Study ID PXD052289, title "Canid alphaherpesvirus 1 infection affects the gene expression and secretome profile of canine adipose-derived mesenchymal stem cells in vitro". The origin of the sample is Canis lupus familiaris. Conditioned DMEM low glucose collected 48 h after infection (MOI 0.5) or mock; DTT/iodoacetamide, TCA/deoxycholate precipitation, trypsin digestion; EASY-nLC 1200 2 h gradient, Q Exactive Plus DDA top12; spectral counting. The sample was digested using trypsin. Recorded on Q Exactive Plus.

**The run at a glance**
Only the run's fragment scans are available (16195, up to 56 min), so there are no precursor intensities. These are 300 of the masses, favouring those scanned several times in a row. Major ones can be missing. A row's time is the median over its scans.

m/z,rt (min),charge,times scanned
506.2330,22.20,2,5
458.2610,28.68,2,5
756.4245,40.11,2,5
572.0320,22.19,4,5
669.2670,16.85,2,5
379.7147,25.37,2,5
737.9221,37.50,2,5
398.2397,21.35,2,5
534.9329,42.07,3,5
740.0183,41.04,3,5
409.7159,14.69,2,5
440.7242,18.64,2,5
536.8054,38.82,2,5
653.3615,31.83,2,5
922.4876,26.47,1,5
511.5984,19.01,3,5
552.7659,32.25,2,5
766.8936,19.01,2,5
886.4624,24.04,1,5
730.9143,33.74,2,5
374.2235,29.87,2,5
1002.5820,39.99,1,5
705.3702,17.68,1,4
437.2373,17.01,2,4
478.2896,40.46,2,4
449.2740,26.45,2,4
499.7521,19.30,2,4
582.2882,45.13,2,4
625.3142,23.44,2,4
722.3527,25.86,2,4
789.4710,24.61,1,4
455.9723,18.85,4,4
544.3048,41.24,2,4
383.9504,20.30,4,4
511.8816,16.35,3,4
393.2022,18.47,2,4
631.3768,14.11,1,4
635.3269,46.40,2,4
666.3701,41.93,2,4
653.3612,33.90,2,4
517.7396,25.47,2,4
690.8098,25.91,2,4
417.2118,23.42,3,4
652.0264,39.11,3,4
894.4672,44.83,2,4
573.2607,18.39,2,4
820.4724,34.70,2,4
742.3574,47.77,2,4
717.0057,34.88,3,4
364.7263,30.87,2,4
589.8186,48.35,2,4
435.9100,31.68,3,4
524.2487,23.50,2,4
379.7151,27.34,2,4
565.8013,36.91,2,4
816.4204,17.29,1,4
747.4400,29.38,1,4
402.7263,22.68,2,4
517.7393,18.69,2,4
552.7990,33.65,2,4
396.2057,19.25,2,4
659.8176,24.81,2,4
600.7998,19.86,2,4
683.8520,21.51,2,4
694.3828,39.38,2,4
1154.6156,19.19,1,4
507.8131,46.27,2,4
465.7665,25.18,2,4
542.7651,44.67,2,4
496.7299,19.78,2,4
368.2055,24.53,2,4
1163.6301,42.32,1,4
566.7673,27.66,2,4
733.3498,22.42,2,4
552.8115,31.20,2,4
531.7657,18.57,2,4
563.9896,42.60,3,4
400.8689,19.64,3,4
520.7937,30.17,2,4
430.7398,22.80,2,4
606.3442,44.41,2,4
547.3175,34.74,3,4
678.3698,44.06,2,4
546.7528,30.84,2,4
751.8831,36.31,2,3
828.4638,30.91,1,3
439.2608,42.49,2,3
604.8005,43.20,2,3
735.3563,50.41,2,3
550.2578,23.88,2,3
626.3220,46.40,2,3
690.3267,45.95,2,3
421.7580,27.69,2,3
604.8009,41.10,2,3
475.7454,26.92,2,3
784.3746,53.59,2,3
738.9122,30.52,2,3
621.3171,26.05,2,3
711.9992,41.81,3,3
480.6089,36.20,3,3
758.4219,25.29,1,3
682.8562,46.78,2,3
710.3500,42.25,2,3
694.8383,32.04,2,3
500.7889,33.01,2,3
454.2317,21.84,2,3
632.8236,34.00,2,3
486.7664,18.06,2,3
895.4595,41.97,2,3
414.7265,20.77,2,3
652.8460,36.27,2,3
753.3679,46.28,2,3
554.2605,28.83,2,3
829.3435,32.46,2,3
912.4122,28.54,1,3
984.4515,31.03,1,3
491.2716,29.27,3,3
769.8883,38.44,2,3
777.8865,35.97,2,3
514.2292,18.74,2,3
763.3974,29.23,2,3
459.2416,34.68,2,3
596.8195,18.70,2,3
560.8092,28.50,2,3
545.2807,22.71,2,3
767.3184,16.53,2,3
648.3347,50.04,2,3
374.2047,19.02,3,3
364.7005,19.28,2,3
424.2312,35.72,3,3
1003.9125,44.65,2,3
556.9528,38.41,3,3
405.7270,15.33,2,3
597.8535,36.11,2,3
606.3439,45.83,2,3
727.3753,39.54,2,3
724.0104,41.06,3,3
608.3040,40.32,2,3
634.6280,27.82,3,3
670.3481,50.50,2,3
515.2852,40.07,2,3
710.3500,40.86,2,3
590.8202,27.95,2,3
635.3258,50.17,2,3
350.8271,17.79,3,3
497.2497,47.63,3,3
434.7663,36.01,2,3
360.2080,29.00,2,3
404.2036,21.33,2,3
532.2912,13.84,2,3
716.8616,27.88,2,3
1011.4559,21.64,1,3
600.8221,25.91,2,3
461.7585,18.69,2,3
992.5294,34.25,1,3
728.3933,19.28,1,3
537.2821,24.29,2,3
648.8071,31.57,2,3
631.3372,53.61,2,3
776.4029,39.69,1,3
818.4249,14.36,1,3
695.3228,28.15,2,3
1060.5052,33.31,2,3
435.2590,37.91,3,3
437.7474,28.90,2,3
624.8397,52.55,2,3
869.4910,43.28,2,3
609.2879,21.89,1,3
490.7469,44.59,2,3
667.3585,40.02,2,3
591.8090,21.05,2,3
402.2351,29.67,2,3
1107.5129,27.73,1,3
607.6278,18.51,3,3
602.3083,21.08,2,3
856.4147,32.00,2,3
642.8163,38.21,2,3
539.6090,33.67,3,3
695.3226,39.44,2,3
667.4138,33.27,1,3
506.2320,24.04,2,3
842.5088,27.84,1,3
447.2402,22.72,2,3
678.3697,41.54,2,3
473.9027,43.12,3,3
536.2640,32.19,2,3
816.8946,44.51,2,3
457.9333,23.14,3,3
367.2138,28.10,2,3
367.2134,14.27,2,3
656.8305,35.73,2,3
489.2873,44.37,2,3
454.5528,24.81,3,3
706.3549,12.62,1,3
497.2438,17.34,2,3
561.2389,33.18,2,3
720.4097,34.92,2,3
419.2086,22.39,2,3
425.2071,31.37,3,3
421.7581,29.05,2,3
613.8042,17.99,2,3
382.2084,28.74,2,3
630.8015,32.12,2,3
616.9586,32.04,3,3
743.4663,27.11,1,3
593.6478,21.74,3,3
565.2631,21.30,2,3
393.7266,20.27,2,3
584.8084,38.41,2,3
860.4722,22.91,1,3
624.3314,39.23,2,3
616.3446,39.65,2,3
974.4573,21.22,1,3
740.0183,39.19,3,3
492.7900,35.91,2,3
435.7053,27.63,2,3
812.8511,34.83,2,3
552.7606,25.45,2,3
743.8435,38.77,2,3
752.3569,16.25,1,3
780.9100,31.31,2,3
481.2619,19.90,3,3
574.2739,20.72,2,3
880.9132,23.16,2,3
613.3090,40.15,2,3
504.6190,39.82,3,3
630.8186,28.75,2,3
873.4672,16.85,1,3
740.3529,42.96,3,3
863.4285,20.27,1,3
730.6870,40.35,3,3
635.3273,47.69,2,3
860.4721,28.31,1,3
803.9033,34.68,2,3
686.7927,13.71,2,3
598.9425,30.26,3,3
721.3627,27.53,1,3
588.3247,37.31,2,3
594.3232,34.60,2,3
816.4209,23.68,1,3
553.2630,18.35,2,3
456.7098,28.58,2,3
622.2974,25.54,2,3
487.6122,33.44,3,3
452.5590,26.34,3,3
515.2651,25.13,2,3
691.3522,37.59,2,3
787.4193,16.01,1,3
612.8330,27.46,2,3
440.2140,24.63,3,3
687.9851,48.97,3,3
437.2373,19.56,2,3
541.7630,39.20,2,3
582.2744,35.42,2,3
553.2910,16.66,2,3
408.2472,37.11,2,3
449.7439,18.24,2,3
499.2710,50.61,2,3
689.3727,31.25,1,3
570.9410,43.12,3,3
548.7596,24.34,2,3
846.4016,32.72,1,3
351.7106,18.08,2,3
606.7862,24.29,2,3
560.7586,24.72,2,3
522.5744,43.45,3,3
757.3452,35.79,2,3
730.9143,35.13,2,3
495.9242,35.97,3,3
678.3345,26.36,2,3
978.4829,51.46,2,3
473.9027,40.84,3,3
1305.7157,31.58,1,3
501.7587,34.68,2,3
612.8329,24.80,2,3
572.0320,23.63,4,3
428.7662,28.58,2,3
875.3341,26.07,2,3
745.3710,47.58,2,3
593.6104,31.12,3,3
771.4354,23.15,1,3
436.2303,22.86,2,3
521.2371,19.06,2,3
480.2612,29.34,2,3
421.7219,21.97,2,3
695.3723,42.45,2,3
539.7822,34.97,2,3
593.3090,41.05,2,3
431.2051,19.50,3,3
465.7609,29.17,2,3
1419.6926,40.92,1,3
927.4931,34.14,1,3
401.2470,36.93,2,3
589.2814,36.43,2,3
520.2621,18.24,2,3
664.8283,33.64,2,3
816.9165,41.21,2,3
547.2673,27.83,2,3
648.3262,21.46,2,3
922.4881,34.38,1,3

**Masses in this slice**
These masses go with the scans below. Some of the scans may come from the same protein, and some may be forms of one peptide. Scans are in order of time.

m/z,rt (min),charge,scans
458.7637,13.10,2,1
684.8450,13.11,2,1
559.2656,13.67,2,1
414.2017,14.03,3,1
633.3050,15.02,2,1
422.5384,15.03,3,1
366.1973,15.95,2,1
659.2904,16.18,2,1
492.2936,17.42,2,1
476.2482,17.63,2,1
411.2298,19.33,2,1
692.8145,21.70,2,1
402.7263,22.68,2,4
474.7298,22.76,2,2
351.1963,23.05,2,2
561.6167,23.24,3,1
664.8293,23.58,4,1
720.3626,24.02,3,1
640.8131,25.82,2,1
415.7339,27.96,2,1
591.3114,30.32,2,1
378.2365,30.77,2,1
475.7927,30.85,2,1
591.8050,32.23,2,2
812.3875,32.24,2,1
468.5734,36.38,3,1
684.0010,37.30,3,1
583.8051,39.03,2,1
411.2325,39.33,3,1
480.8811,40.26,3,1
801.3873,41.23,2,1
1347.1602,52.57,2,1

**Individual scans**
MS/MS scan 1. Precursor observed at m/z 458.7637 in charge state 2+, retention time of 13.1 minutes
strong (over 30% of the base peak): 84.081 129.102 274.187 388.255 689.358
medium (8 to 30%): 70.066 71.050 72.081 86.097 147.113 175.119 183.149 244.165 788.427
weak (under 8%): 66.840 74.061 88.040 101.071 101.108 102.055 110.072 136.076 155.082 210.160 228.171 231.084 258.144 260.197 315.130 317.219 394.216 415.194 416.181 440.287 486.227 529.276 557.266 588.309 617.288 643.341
Suggested sequence: KVTAQDVR (confidence 0.98)
Source protein: Moesin (MSN, A0A8C0NFX2)
Marked peaks: 72.081 (immonium V); 74.061 (immonium T); 84.081 (immonium K-NH3); 88.040 (immonium D); 101.071 (immonium Q); 101.108 (a1+); 175.119 (y1+); 210.160 (b2-H2O+); 228.171 (b2+); 274.187 (y2+); 315.130 (internal AQD); 416.181 (internal TAQD); 588.309 (y5+); 643.341 (b6+); 689.358 (y6+); 788.427 (y7+)

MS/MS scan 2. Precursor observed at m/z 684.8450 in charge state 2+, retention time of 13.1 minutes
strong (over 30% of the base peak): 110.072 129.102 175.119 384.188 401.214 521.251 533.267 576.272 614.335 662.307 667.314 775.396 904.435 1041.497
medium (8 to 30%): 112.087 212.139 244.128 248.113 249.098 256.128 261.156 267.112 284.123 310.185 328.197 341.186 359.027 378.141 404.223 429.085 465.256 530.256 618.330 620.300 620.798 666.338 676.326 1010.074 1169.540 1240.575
Suggested sequence: KAQHELEEQTR (confidence 0.99)
Source protein: Moesin (MSN, A0A8C0NFX2)
Marked peaks: 110.072 (immonium H); 112.087 (immonium R-NH3); 175.119 (y1+); 310.185 (b3-H2O+); 328.197 (b3+); 404.223 (y3+); 465.256 (b4+); 521.251 (y8++); 533.267 (y4+); 576.272 (y9-H2O++); 620.798 (y10++); 662.307 (y5+); 676.326 (precursor-NH3++); 775.396 (y6+); 904.435 (y7+); 1041.497 (y8+); 1169.540 (y9+); 1240.575 (y10+)

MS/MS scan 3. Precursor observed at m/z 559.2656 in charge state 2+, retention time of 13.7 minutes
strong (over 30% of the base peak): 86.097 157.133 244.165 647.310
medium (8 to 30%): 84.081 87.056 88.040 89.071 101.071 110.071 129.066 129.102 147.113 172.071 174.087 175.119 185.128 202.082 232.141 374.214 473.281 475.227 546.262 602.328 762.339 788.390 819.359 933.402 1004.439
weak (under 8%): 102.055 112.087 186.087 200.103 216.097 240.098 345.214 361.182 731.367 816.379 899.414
Suggested sequence: LANGDTANEGR (confidence 0.99)
Source protein: Galectin-3-binding protein (CANT1, A0A8I3NHK6)
Marked peaks: 86.097 (immonium L/I); 87.056 (immonium N); 88.040 (immonium D); 102.055 (immonium E); 112.087 (immonium R-NH3); 157.133 (a2+); 172.071 (internal NG); 175.119 (y1+); 185.128 (b2+); 186.087 (internal AN); 232.141 (y2+); 361.182 (y3+); 475.227 (y4+); 546.262 (y5+); 647.310 (y6+); 762.339 (y7+); 819.359 (y8+); 933.402 (y9+); 1004.439 (y10+)

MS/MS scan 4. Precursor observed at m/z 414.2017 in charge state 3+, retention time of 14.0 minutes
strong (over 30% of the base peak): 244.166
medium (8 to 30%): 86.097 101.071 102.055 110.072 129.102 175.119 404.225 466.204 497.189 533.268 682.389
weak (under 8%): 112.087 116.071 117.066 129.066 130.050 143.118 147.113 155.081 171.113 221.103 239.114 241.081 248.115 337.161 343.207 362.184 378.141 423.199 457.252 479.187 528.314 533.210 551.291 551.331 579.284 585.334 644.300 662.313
Compared with scan 2, the neutral mass is about 128.09 Da lighter. Shared peaks include scan 2's y1+, y3+, y4+ and y5+. Moved by the same mass: that scan's b4+ to 337.161 (b3+ here).
Suggested sequence: AQHELEEQTR (confidence 0.99)
Source protein: Moesin (MSN, A0A8C0NFX2)
Marked peaks: 86.097 (immonium L/I); 101.071 (immonium Q); 102.055 (immonium E); 110.072 (immonium H); 112.087 (immonium R-NH3); 175.119 (y1+); 337.161 (b3+); 404.225 (y3+); 466.204 (b4+); 533.268 (y4+); 551.291 (a5+); 579.284 (b5+); 644.300 (y5-H2O+); 662.313 (y5+)

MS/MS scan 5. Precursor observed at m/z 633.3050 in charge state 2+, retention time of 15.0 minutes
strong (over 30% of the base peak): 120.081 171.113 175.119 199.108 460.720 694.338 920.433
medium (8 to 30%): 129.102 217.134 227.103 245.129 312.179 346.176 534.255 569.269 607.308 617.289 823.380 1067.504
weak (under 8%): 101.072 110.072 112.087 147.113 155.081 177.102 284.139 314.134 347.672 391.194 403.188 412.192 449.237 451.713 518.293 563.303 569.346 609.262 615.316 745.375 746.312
Suggested sequence: TPFPESGTHHR (confidence 0.99)
Source protein: Plasminogen activator inhibitor 1 (SERPINE1, A0A8C0SB04)
Marked peaks: 110.072 (immonium H); 112.087 (immonium R-NH3); 120.081 (immonium F); 171.113 (a2+); 175.119 (y1+); 199.108 (b2+); 217.134 (internal PF-CO); 227.103 (internal PE); 245.129 (internal PF); 312.179 (y2+); 314.134 (internal PES); 346.176 (b3+); 347.672 (y6++); 403.188 (y7-H2O++); 412.192 (y7++); 449.237 (y3+); 451.713 (y8-H2O++); 460.720 (y8++); 534.255 (y9++); 607.308 (y5+); 609.262 (internal PESGTH); 694.338 (y6+); 823.380 (y7+); 920.433 (y8+); 1067.504 (y9+)

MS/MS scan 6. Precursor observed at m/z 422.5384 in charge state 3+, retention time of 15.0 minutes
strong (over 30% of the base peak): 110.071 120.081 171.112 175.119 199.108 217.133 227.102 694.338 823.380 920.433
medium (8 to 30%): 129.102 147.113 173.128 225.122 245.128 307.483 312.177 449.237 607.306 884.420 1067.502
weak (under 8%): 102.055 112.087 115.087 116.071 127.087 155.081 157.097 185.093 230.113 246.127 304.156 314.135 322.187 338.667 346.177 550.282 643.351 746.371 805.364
Same neutral mass as scan 5, in a different charge state and at about the same time. Shared peaks include scan 5's y1+, y2+, y3+, y5+, y6+, y7+, y8+ and y9+.
Suggested sequence: TPFPESGTHHR (confidence 0.99)
Source protein: Plasminogen activator inhibitor 1 (SERPINE1, A0A8C0SB04)
Marked peaks: 102.055 (immonium E); 110.071 (immonium H); 112.087 (immonium R-NH3); 120.081 (immonium F); 171.112 (a2+); 175.119 (y1+); 199.108 (b2+); 217.133 (internal PF-CO); 225.122 (y3++); 227.102 (internal PE); 245.128 (internal PF); 304.156 (y5++); 307.483 (y8+++); 312.177 (y2+); 314.135 (internal PES); 338.667 (y6-H2O++); 346.177 (b3+); 449.237 (y3+); 550.282 (y4+); 607.306 (y5+); 694.338 (y6+); 805.364 (y7-H2O+); 823.380 (y7+); 920.433 (y8+); 1067.502 (y9+)

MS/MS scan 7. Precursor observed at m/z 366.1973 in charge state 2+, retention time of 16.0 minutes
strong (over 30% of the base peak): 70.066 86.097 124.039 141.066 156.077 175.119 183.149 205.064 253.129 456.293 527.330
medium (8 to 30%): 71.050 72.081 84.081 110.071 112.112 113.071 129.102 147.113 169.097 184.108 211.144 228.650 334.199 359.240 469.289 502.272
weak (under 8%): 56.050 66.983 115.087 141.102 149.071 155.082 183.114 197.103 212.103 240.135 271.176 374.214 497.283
Suggested sequence: GM[+15.9949]APALR (confidence 0.99)
Source protein: Plasminogen activator inhibitor 1 (SERPINE1, A0A8C0SB04)
Marked peaks: 70.066 (immonium P); 86.097 (immonium L/I); 141.066 (b2-CH4SO+); 175.119 (y1+); 205.064 (b2+); 212.103 (b3-CH4SO+); 228.650 (y4++); 240.135 (internal APA); 271.176 (y2-NH3+); 334.199 (precursor-CH4SO++); 359.240 (y3+); 456.293 (y4+); 527.330 (y5+)

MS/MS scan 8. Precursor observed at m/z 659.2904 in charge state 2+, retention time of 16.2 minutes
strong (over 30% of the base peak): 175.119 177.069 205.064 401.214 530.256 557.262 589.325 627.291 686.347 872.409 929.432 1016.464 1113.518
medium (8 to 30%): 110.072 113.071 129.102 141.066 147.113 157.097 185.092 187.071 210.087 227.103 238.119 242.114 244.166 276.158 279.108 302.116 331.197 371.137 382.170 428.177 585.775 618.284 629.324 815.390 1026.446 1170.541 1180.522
Suggested sequence: M[+15.9949]GPSGGEGVEPER (confidence 0.99)
Source protein: LIM and SH3 domain protein 1 (LASP1, A0A8I3RXT2)
Marked peaks: 129.102 (internal GV-CO); 141.066 (b2-CH4SO+); 157.097 (internal GV); 175.119 (y1+); 177.069 (a2+); 185.092 (internal PS); 187.071 (internal GE); 205.064 (b2+); 227.103 (internal EP); 238.119 (b3-CH4SO+); 242.114 (internal GPS); 302.116 (b3+); 371.137 (b4-H2O+); 382.170 (b5-CH4SO+); 401.214 (y3+); 428.177 (internal PSGGE); 530.256 (y4+); 557.262 (y11++); 585.775 (y12++); 627.291 (precursor-CH4SO++); 629.324 (y5+); 686.347 (y6+); 815.390 (y7+); 872.409 (y8+); 929.432 (y9+); 1016.464 (y10+); 1113.518 (y11+); 1170.541 (y12+)

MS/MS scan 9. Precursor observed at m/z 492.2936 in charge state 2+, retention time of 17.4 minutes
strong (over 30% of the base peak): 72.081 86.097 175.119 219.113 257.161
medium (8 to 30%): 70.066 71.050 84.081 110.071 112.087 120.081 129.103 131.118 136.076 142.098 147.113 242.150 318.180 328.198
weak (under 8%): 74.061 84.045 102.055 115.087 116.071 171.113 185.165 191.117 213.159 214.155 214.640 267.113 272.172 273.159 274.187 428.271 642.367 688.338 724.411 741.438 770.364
Suggested sequence: no confident match

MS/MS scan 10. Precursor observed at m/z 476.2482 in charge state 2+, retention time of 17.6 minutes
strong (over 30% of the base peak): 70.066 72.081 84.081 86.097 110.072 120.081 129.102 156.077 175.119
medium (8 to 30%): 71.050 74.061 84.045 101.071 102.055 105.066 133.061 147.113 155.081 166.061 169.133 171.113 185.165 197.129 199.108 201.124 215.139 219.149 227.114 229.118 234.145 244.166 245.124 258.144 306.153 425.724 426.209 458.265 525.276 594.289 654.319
Suggested sequence: TPVEVAQAH (confidence 0.99)
Source protein: Pyridoxal phosphate homeostasis protein (PLPBP, A0A8C0SFM2)
Marked peaks: 70.066 (immonium P); 72.081 (immonium V); 74.061 (a1+); 84.045 (immonium E-H2O); 101.071 (immonium Q); 102.055 (immonium E); 110.072 (immonium H); 156.077 (y1+); 169.133 (internal PV-CO); 171.113 (a2+); 197.129 (internal PV); 199.108 (b2+); 201.124 (internal VE-CO); 227.114 (y2+); 229.118 (internal VE); 425.724 (y8++); 426.209 (y4+); 525.276 (y5+); 654.319 (y6+)

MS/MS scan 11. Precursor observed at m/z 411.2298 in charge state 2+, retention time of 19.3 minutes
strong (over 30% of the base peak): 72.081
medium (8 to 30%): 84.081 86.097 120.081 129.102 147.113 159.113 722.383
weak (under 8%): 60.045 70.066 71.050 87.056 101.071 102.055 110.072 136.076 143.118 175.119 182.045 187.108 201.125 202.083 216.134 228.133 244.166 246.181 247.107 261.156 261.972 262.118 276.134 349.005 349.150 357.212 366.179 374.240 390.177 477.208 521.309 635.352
Suggested sequence: VSNFQVK (confidence 0.99)
Source protein: Plasma retinol-binding protein (A0A8C0N3Z8)
Marked peaks: 60.045 (immonium S); 72.081 (immonium V); 84.081 (immonium K-NH3); 87.056 (immonium N); 101.071 (immonium Q); 120.081 (immonium F); 129.102 (y1-H2O+); 147.113 (y1+); 159.113 (a2+); 187.108 (b2+); 202.083 (internal SN); 228.133 (internal QV); 246.181 (y2+); 261.156 (y4++); 262.118 (internal NF); 276.134 (internal FQ); 349.150 (internal SNF); 357.212 (y3-NH3+); 374.240 (y3+); 390.177 (internal NFQ); 477.208 (internal SNFQ); 521.309 (y4+); 635.352 (y5+); 722.383 (y6+)

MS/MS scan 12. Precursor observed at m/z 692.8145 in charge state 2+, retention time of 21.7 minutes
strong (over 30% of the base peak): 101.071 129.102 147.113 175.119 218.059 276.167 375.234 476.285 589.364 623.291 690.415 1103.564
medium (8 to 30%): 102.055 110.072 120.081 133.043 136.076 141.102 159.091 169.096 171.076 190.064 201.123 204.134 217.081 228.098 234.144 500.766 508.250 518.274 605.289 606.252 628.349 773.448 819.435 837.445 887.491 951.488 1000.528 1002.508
Suggested sequence: GC[+57.0215]TDNM[+15.9949]TLTVTR (confidence 0.99)
Source protein: PDZ and LIM domain 1 (A0A8C0RG16)
Marked peaks: 133.043 (immonium C(cam)); 175.119 (y1+); 190.064 (a2+); 218.059 (b2+); 276.167 (y2+); 375.234 (y3+); 476.285 (y4+); 589.364 (y5+); 690.415 (y6+); 773.448 (y7-CH4SO+); 819.435 (y7-H2O+); 837.445 (y7+); 887.491 (y8-CH4SO+); 951.488 (y8+); 1103.564 (y10-CH4SO+)

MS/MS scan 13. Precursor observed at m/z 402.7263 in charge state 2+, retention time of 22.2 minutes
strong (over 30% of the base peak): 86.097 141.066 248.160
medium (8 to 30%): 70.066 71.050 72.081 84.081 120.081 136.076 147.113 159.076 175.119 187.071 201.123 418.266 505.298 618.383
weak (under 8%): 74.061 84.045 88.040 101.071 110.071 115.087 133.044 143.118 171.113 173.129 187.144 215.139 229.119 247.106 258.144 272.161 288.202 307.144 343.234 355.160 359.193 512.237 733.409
Suggested sequence: ADLSGITK (confidence 0.99)
Source protein: Alpha-1-antiproteinase (SERPINA1, P34955, Bos taurus), a common contaminant
Marked peaks: 74.061 (immonium T); 84.081 (immonium K-NH3); 86.097 (immonium L/I); 88.040 (immonium D); 143.118 (internal GI-CO); 147.113 (y1+); 159.076 (a2+); 171.113 (internal GI); 187.071 (b2+); 187.144 (internal IT-CO); 201.123 (y4-NH3++); 215.139 (internal IT); 229.119 (internal DL); 248.160 (y2+); 258.144 (internal LSG); 272.161 (a3+); 343.234 (y3-H2O+); 359.193 (internal SGIT); 418.266 (y4+); 505.298 (y5+); 618.383 (y6+); 733.409 (y7+)

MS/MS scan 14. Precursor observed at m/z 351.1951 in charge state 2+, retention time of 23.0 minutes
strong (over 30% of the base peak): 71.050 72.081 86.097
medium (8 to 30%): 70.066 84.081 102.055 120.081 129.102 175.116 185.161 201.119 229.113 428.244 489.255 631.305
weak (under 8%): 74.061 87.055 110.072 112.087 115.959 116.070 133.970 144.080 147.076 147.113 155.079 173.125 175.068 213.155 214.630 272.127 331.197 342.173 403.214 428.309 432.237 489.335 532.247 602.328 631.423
Suggested sequence: SSVPPSK (confidence 0.90)
Source protein: HGF activator (RGS12, A0A8C0PYA8)
Marked peaks: 70.066 (immonium P); 72.081 (immonium V); 84.081 (immonium K-NH3); 129.102 (y1-H2O+); 147.076 (a2+); 147.113 (y1+); 175.068 (b2+); 214.630 (y4++); 331.197 (y3+); 428.244 (y4+)

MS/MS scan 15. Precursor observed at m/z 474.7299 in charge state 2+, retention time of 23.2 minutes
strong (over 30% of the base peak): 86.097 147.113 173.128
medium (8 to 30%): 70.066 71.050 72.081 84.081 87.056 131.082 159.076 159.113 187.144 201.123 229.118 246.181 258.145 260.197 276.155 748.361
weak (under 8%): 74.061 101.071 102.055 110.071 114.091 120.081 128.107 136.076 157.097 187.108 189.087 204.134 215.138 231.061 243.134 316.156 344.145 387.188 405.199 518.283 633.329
Suggested sequence: SIDDLEEK (confidence 0.90)
Marked peaks: 84.081 (immonium K-NH3); 86.097 (immonium L/I); 102.055 (immonium E); 147.113 (y1+); 173.128 (a2+); 201.123 (b2+); 215.138 (internal LE-CO); 229.118 (internal ID); 231.061 (internal DD); 243.134 (internal LE); 258.145 (y2-H2O+); 276.155 (y2+); 344.145 (internal IDD); 387.188 (y3-H2O+); 405.199 (y3+); 518.283 (y4+)

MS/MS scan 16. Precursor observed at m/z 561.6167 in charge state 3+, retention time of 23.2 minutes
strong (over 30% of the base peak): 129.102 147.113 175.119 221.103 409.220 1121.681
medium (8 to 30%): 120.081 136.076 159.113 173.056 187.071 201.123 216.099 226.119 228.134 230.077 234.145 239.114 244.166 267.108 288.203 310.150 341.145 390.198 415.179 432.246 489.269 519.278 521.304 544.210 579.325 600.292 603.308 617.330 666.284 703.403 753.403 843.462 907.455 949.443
Suggested sequence: HTAVLGEGDSVQVENK (confidence 0.99)
Source protein: Pirin (PIR, A0A8C0YXE9)
Marked peaks: 129.102 (y1-H2O+); 147.113 (y1+); 221.103 (b2-H2O+); 239.114 (b2+); 310.150 (b3+); 390.198 (y3+); 409.220 (b4+); 489.269 (y4+); 579.325 (b6+); 617.330 (y5+); 949.443 (b10-H2O+)

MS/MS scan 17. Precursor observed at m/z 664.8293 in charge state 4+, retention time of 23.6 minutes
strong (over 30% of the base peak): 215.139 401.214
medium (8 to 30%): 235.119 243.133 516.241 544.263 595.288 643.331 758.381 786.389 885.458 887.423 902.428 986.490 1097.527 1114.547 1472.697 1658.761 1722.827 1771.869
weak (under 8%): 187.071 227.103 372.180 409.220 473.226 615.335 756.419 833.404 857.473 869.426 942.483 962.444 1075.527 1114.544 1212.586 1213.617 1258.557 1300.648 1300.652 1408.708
Suggested sequence: IEPHHTAVLGEGDSVQVENKDPER (confidence 0.99)
Source protein: Pirin (PIR, A0A8C0YXE9)
Marked peaks: 187.071 (internal GE); 215.139 (a2+); 227.103 (internal EP); 235.119 (internal PH); 243.133 (b2+); 372.180 (internal PHH); 401.214 (y3+); 409.220 (internal HTAV); 473.226 (internal PHHT); 516.241 (y4+); 544.263 (internal PHHTA); 643.331 (internal PHHTAV); 758.381 (y6+); 786.389 (b7+); 885.458 (b8+); 887.423 (y7+); 986.490 (y8+); 1097.527 (y9-NH3+); 1114.547 (y9+); 1213.617 (y10+); 1300.648 (y11+); 1472.697 (y13+); 1658.761 (y15+)

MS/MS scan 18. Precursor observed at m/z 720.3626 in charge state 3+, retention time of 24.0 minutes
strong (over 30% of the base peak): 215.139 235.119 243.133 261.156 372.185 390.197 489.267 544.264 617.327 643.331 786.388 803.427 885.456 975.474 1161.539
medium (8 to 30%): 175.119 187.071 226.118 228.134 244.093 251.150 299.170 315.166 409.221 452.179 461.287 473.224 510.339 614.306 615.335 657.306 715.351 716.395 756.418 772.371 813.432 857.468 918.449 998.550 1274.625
Compared with scan 16, this peptide measures about 476.24 Da heavier. The peaks in common include scan 16's y3+, y4+ and y5+. Moved by the same mass: scan 16's b2+ to 715.351 (b6+ here), b3+ to 786.388 (b7+ here), b4+ to 885.456 (b8+ here).
Suggested sequence: IEPHHTAVLGEGDSVQVENK (confidence 0.99)
Source protein: Pirin (PIR, A0A8C0YXE9)
Marked peaks: 187.071 (internal GE); 215.139 (a2+); 228.134 (internal VQ); 235.119 (internal PH); 243.133 (b2+); 244.093 (internal EN); 261.156 (y2+); 315.166 (internal SVQ); 372.185 (y3-H2O+); 390.197 (y3+); 409.221 (internal HTAV); 473.224 (internal PHHT); 489.267 (y4+); 544.264 (internal PHHTA); 614.306 (b5+); 617.327 (y5+); 643.331 (internal PHHTAV); 715.351 (b6+); 716.395 (y6+); 786.388 (b7+); 803.427 (y7+); 857.468 (a8+); 885.456 (b8+); 918.449 (y8+); 975.474 (y9+); 998.550 (b9+); 1161.539 (y11+); 1274.625 (y12+)

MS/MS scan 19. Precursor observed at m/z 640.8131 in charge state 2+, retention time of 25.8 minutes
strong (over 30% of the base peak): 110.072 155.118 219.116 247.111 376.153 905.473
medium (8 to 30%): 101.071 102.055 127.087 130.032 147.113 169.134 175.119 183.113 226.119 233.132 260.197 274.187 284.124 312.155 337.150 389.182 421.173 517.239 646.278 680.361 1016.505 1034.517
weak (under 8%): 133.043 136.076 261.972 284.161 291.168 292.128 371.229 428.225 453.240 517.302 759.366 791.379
Suggested sequence: M[+15.9949]VEPQYQELK (confidence 0.99)
Source protein: Pirin (PIR, A0A8C0YXE9)
Marked peaks: 101.071 (immonium Q); 102.055 (immonium E); 136.076 (immonium Y); 147.113 (y1+); 183.113 (b2-CH4SO+); 219.116 (a2+); 226.119 (internal PQ); 247.111 (b2+); 260.197 (y2+); 292.128 (internal QY); 312.155 (b3-CH4SO+); 371.229 (y3-H2O+); 376.153 (b3+); 389.182 (internal PQY); 421.173 (internal YQE); 453.240 (y7++); 517.239 (internal PQYQ); 517.302 (y4+); 680.361 (y5+); 759.366 (internal PQYQEL); 905.473 (y7+); 1016.505 (y8-H2O+); 1034.517 (y8+)

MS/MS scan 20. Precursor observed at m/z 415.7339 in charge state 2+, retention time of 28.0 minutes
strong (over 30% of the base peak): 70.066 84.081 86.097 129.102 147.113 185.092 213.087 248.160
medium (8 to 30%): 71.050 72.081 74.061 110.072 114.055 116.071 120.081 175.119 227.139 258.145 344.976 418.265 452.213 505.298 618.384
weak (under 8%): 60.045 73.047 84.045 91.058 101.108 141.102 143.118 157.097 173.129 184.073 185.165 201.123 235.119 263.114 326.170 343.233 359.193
Compared with scan 13, the neutral mass is about 26.02 Da heavier. Recurring here: that scan's y1+, y2+, y4+, y5+ and y6+. Moved by the same mass: scan 13's b2+ to 213.087.
Suggested sequence: [+26.0157]-ADLSGITK (confidence 0.90)
Source protein: Alpha-1-antiproteinase (SERPINA1, P34955, Bos taurus), a common contaminant
Marked peaks: 60.045 (immonium S); 70.066 (a1+); 74.061 (immonium T); 84.081 (immonium K-NH3); 86.097 (immonium L/I); 101.108 (immonium K); 129.102 (y1-H2O+); 147.113 (y1+); 185.092 (a2+); 201.123 (y4-NH3++); 213.087 (b2+); 248.160 (y2+); 258.145 (internal LSG); 326.170 (b3+); 343.233 (y3-H2O+); 359.193 (internal SGIT); 418.265 (y4+); 452.213 (b5-H2O+); 505.298 (y5+); 618.384 (y6+)

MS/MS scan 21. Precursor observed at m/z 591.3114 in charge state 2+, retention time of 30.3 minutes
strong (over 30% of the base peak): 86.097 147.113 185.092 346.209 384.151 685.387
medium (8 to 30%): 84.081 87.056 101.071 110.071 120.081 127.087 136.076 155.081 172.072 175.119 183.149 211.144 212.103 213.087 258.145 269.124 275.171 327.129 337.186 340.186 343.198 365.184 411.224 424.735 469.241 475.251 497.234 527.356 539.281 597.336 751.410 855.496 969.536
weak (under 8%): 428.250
Suggested sequence: DPNGLPLEAQK (confidence 0.99)
Source protein: Plasma retinol-binding protein (A0A8C0N3Z8)
Marked peaks: 84.081 (immonium K-NH3); 86.097 (immonium L/I); 87.056 (immonium N); 101.071 (immonium Q); 147.113 (y1+); 172.072 (internal NG); 183.149 (internal LP-CO); 185.092 (a2+); 211.144 (internal LP); 212.103 (internal PN); 213.087 (b2+); 258.145 (y2-NH3+); 269.124 (internal PNG); 275.171 (y2+); 327.129 (b3+); 340.186 (internal PLE); 343.198 (y6++); 346.209 (y3+); 384.151 (b4+); 411.224 (internal PLEA); 428.250 (y8++); 469.241 (a5+); 475.251 (y4+); 497.234 (b5+); 539.281 (internal PLEAQ); 685.387 (y6+); 855.496 (y8+); 969.536 (y9+)

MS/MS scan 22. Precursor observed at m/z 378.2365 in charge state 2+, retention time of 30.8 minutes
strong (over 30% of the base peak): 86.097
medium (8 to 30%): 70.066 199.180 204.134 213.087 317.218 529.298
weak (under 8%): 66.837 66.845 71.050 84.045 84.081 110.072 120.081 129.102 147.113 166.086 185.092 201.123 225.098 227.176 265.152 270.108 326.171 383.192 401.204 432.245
Suggested sequence: ILPDLGK (confidence 0.99)
Source protein: Alpha-1-antiproteinase (SERPINA1, P34955, Bos taurus), a common contaminant
Marked peaks: 70.066 (immonium P); 84.081 (immonium K-NH3); 86.097 (immonium L/I); 129.102 (y1-H2O+); 147.113 (y1+); 185.092 (internal PD-CO); 199.180 (a2+); 204.134 (y2+); 213.087 (internal PD); 227.176 (b2+); 265.152 (y5++); 317.218 (y3+); 326.171 (internal LPD); 383.192 (internal PDLG); 432.245 (y4+); 529.298 (y5+)

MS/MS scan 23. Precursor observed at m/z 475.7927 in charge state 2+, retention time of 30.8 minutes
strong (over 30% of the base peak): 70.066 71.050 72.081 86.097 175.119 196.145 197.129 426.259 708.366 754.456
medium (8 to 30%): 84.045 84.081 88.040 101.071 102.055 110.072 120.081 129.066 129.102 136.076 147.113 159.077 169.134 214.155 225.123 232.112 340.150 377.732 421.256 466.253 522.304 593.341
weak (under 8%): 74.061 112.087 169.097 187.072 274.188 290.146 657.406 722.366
Suggested sequence: VPPAIQGLR (confidence 0.98)
Source protein: Vasorin (VASN, A0A8C0RCN8)
Marked peaks: 70.066 (immonium P); 72.081 (immonium V); 84.045 (immonium Q-NH3); 86.097 (immonium L/I); 101.071 (immonium Q); 112.087 (immonium R-NH3); 169.097 (internal PA); 169.134 (a2+); 175.119 (y1+); 197.129 (b2+); 377.732 (y7++); 426.259 (y8++); 657.406 (y6+); 754.456 (y7+)

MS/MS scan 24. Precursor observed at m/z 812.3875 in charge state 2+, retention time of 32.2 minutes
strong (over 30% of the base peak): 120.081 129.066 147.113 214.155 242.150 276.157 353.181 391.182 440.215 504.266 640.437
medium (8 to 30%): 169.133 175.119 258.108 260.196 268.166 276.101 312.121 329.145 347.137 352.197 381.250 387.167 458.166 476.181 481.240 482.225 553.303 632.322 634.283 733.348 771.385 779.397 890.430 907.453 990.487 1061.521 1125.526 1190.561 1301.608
Suggested sequence: QIQEAM[+15.9949]QFQIDEK (confidence 0.99)
Source protein: Plasminogen activator inhibitor 1 (SERPINE1, A0A8C0SB04)
Marked peaks: 120.081 (immonium F); 147.113 (y1+); 214.155 (a2+); 242.150 (b2+); 258.108 (internal QE); 276.101 (internal M[+15.9949]Q); 276.157 (y2+); 329.145 (internal QEA); 347.137 (internal AM[+15.9949]Q); 352.197 (b3-H2O+); 353.181 (b3-NH3+); 391.182 (y3+); 476.181 (internal QEAM[+15.9949]); 481.240 (b4-H2O+); 482.225 (b4-NH3+); 504.266 (y4+); 632.322 (y5+); 779.397 (y6+); 890.430 (y7-NH3+); 907.453 (y7+); 990.487 (y8-CH4SO+); 1061.521 (y9-CH4SO+); 1125.526 (y9+); 1190.561 (y10-CH4SO+)

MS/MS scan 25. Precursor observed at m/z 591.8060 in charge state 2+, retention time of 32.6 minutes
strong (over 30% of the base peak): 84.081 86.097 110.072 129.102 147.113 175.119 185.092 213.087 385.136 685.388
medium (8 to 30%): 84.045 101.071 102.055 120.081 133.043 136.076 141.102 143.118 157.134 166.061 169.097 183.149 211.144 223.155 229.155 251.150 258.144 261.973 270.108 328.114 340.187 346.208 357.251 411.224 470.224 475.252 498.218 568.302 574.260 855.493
Compared with scan 21, this peptide measures about 0.99 Da heavier. The peaks in common include that scan's b2+, y1+, y3+, y4+, y6+ and y8+. Shifted by that mass: scan 21's b3+ to 328.114, b4+ to 385.136, b5+ to 498.218.
Suggested sequence: DPN[+0.9840]GLPLEAQK (confidence 0.99)
Source protein: Plasma retinol-binding protein (A0A8C0N3Z8)
Marked peaks: 84.045 (immonium E-H2O); 84.081 (immonium K-NH3); 86.097 (immonium L/I); 101.071 (immonium Q); 102.055 (immonium E); 129.102 (y1-H2O+); 147.113 (y1+); 183.149 (internal LP-CO); 185.092 (a2+); 211.144 (internal LP); 213.087 (b2+); 258.144 (y2-NH3+); 270.108 (internal PN[+0.9840]G); 328.114 (b3+); 340.187 (internal PLE); 346.208 (y3+); 385.136 (b4+); 411.224 (internal PLEA); 470.224 (a5+); 475.252 (y4+); 498.218 (b5+); 685.388 (y6+); 855.493 (y8+)

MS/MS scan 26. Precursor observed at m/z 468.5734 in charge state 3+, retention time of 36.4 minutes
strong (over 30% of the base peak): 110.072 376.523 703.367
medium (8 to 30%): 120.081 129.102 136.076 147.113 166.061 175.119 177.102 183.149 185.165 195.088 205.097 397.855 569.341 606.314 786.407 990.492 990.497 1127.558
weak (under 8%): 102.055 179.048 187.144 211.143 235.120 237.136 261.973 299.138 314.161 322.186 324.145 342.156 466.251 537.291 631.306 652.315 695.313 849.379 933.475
Suggested sequence: LVHGFM[+15.9949]PHFFR (confidence 0.90)
Source protein: Plasminogen activator inhibitor 1 (SERPINE1, A0A8C0SB04)
Marked peaks: 110.072 (immonium H); 120.081 (immonium F); 175.119 (y1+); 177.102 (internal GF-CO); 185.165 (a2+); 195.088 (internal HG); 205.097 (internal GF); 235.120 (internal PH); 237.136 (internal VH); 322.186 (y2+); 342.156 (internal HGF); 397.855 (y9+++); 606.314 (y4+); 703.367 (y5+); 786.407 (y6-CH4SO+); 933.475 (y7-CH4SO+); 990.492 (y8-CH4SO+); 1127.558 (y9-CH4SO+)

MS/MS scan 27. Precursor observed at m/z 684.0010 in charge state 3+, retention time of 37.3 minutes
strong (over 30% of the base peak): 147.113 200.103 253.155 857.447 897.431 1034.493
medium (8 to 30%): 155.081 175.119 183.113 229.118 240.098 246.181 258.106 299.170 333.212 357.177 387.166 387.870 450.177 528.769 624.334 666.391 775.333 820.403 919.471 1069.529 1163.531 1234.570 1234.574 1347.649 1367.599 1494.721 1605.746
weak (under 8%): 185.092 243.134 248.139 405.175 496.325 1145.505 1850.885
Suggested sequence: AQVEQFLAEHGSEYQSVK (confidence 0.99)
Source protein: Procollagen-lysine,2-oxoglutarate 5-dioxygenase 1 (PLOD1, A0A8I3RRS2)
Marked peaks: 147.113 (y1+); 200.103 (b2+); 229.118 (internal VE); 240.098 (internal EQ-H2O); 246.181 (y2+); 258.106 (internal EQ); 299.170 (b3+); 333.212 (y3+); 357.177 (internal QVE); 387.166 (internal EQF-H2O); 405.175 (internal EQF); 624.334 (y5+); 897.431 (y8+); 1034.493 (y9+); 1163.531 (y10+); 1234.570 (y11+); 1347.649 (y12+); 1494.721 (y13+); 1605.746 (y14-NH3+); 1850.885 (y16+)

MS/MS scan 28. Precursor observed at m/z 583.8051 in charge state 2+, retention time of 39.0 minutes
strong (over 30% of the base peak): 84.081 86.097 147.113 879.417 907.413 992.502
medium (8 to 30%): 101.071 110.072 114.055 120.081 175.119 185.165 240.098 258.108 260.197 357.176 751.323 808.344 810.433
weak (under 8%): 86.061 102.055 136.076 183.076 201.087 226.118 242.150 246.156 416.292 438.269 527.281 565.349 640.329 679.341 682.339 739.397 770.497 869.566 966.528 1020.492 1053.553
Suggested sequence: unassigned

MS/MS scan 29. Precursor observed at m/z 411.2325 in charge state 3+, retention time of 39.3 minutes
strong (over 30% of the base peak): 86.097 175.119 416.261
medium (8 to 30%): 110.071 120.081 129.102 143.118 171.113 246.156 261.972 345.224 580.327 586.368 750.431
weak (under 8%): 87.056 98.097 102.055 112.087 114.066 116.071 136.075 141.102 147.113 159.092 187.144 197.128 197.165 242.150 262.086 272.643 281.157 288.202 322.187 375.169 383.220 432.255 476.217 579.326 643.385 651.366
Suggested sequence: TLM[+15.9949]NLGGLAVAR (confidence 0.99)
Source protein: Transgelin (TAGLN2, A0A8P0T0V1)
Marked peaks: 86.097 (immonium L/I); 87.056 (immonium N); 112.087 (immonium R-NH3); 143.118 (internal LG-CO); 171.113 (internal LG); 175.119 (y1+); 187.144 (a2+); 197.128 (b2-H2O+); 242.150 (internal GLA); 246.156 (y2+); 262.086 (internal M[+15.9949]N); 345.224 (y3+); 375.169 (internal LM[+15.9949]N); 416.261 (y4+); 476.217 (b4+); 586.368 (y6+); 643.385 (y7+)

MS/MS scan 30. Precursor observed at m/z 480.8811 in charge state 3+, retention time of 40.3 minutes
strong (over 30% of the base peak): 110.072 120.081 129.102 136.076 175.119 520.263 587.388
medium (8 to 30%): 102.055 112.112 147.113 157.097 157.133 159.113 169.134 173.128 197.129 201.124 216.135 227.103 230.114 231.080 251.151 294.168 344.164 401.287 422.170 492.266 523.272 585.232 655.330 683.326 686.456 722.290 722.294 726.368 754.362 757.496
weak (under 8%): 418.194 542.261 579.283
Suggested sequence: [+26.0157]-LGM[+15.9949]FDLHYC[+57.0215]DK (confidence 0.85)
Source protein: Alpha-1-antiproteinase (SERPINA1, P34955, Bos taurus), a common contaminant
Marked peaks: 110.072 (immonium H); 112.112 (a1+); 120.081 (immonium F); 129.102 (y1-H2O+); 136.076 (immonium Y); 147.113 (y1+); 169.134 (a2+); 197.129 (b2+); 251.151 (internal LH); 344.164 (b3+); 418.194 (y6++); 422.170 (y3+); 542.261 (b5-CH4SO+); 585.232 (y4+); 722.294 (y5+)

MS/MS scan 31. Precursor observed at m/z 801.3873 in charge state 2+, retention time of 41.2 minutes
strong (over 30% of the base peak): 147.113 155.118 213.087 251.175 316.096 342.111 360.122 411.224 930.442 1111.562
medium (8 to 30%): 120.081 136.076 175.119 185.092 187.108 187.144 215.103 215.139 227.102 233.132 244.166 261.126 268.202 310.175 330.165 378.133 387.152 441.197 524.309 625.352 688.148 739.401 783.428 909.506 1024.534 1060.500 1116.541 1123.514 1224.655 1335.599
Suggested sequence: ETM[+15.9949]LSDGLNTLTYK (confidence 0.99)
Source protein: Beta-1,4-galactosyltransferase (B4GALT1, A0A8C0MFY9)
Marked peaks: 136.076 (immonium Y); 147.113 (y1+); 187.144 (internal TL-CO); 213.087 (b2-H2O+); 215.139 (internal TL); 233.132 (internal M[+15.9949]L-CO); 261.126 (internal M[+15.9949]L); 310.175 (y2+); 360.122 (b3-H2O+); 378.133 (b3+); 411.224 (y3+); 524.309 (y4+); 625.352 (y5+); 739.401 (y6+); 909.506 (y8+); 1024.534 (y9+); 1111.562 (y10+); 1224.655 (y11+)

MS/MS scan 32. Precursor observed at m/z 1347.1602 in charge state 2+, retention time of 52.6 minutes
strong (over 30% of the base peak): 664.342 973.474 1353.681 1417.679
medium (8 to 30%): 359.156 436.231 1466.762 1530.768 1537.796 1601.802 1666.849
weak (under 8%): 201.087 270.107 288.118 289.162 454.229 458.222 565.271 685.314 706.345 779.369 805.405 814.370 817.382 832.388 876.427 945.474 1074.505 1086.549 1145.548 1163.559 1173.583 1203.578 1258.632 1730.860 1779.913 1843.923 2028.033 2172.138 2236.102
Suggested sequence: GTEAVGSTFLEAIPM[+15.9949]SLPPDVEFNR (confidence 0.80); GTEAVGSTFLEAIP[+15.9949]MSLPPDVEFNR (confidence 0.15)
These differ only in where the modification sits.
Source protein: Alpha-1-antiproteinase (SERPINA1, P34955, Bos taurus), a common contaminant
Marked peaks (first sequence): 201.087 (internal EA); 270.107 (b3-H2O+); 288.118 (b3+); 289.162 (y2+); 359.156 (b4+); 436.231 (y3+); 458.222 (b5+); 565.271 (y4+); 664.342 (y5+); 685.314 (b8-H2O+); 779.369 (y6+); 832.388 (b9-H2O+); 876.427 (y7+); 945.474 (b10-H2O+); 973.474 (y8+); 1074.505 (b11-H2O+); 1086.549 (y9+); 1145.548 (b12-H2O+); 1163.559 (b12+); 1173.583 (y10+); 1258.632 (b13-H2O+); 1353.681 (y12-CH4SO+); 1417.679 (y12+); 1466.762 (y13-CH4SO+); 1530.768 (y13+); 1537.796 (y14-CH4SO+); 1601.802 (y14+); 1666.849 (y15-CH4SO+); 1730.860 (y15+); 1843.923 (y16+); 2028.033 (y18-CH4SO+); 2236.102 (y20+)

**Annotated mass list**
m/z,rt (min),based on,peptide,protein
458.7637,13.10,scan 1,KVTAQDVR,MSN
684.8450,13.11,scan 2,KAQHELEEQTR,MSN
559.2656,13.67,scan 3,LANGDTANEGR,CANT1
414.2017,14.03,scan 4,AQHELEEQTR,MSN
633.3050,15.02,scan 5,TPFPESGTHHR,SERPINE1
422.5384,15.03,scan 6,TPFPESGTHHR,SERPINE1
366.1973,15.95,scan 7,GM[+15.9949]APALR,SERPINE1
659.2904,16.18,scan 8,M[+15.9949]GPSGGEGVEPER,LASP1
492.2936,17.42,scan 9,unlabelled,-
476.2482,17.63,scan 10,TPVEVAQAH,PLPBP
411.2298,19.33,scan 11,VSNFQVK,Plasma retinol-binding protein (A0A8C0N3Z8)
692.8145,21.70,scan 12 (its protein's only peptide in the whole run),GC[+57.0215]TDNM[+15.9949]TLTVTR,PDZ and LIM domain 1 (A0A8C0RG16) (rests on one peptide)
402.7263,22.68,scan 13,ADLSGITK,"SERPINA1 of Bos taurus, a contaminant"
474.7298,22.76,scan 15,SIDDLEEK,-
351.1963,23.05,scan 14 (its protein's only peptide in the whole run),SSVPPSK,RGS12 (rests on one peptide)
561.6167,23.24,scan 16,HTAVLGEGDSVQVENK,PIR
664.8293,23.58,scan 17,IEPHHTAVLGEGDSVQVENKDPER,PIR
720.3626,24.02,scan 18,IEPHHTAVLGEGDSVQVENK,PIR
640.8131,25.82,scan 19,M[+15.9949]VEPQYQELK,PIR
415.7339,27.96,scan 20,[+26.0157]-ADLSGITK,"SERPINA1 of Bos taurus, a contaminant"
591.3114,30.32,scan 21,DPNGLPLEAQK,Plasma retinol-binding protein (A0A8C0N3Z8)
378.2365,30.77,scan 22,ILPDLGK,"SERPINA1 of Bos taurus, a contaminant"
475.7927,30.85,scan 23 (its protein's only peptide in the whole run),VPPAIQGLR,VASN (rests on one peptide)
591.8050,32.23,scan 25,DPN[+0.9840]GLPLEAQK,Plasma retinol-binding protein (A0A8C0N3Z8)
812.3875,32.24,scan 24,QIQEAM[+15.9949]QFQIDEK,SERPINE1
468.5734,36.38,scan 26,LVHGFM[+15.9949]PHFFR,SERPINE1
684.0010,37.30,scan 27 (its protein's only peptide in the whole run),AQVEQFLAEHGSEYQSVK,PLOD1 (rests on one peptide)
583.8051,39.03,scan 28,unlabelled,-
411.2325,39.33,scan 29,TLM[+15.9949]NLGGLAVAR,TAGLN2
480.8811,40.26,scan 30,[+26.0157]-LGM[+15.9949]FDLHYC[+57.0215]DK,"SERPINA1 of Bos taurus, a contaminant"
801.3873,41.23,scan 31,ETM[+15.9949]LSDGLNTLTYK,B4GALT1
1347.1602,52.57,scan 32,GTEAVGSTFLEAIPM[+15.9949]SLPPDVEFNR (site uncertain),"SERPINA1 of Bos taurus, a contaminant"

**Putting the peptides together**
- Scans 1, 2 and 4: 3 peptides of Moesin (MSN, A0A8C0NFX2). These scans cover residues 80-87 and 376-386 of its 593 residues.
- Scans 5, 6, 7, 24 and 26: 4 peptides of Plasminogen activator inhibitor 1 (SERPINE1, A0A8C0SB04). These scans cover residues 127-146, 175-185 and 247-257 of its 449 residues.
- Scans 11, 21 and 25: 2 peptides of Plasma retinol-binding protein (A0A8C0N3Z8). These scans cover residues 90-96 and 224-234 of its 335 residues.
- Scans 13, 20, 22, 30 and 32: 4 peptides of Alpha-1-antiproteinase (SERPINA1, P34955, Bos taurus), a common contaminant. These scans cover residues 246-256, 275-281, 338-345 and 366-390 of its 416 residues.
- Scans 16, 17, 18 and 19: 4 peptides of Pirin (PIR, A0A8C0YXE9). These scans cover residues 126-135 and 212-235 of its 290 residues.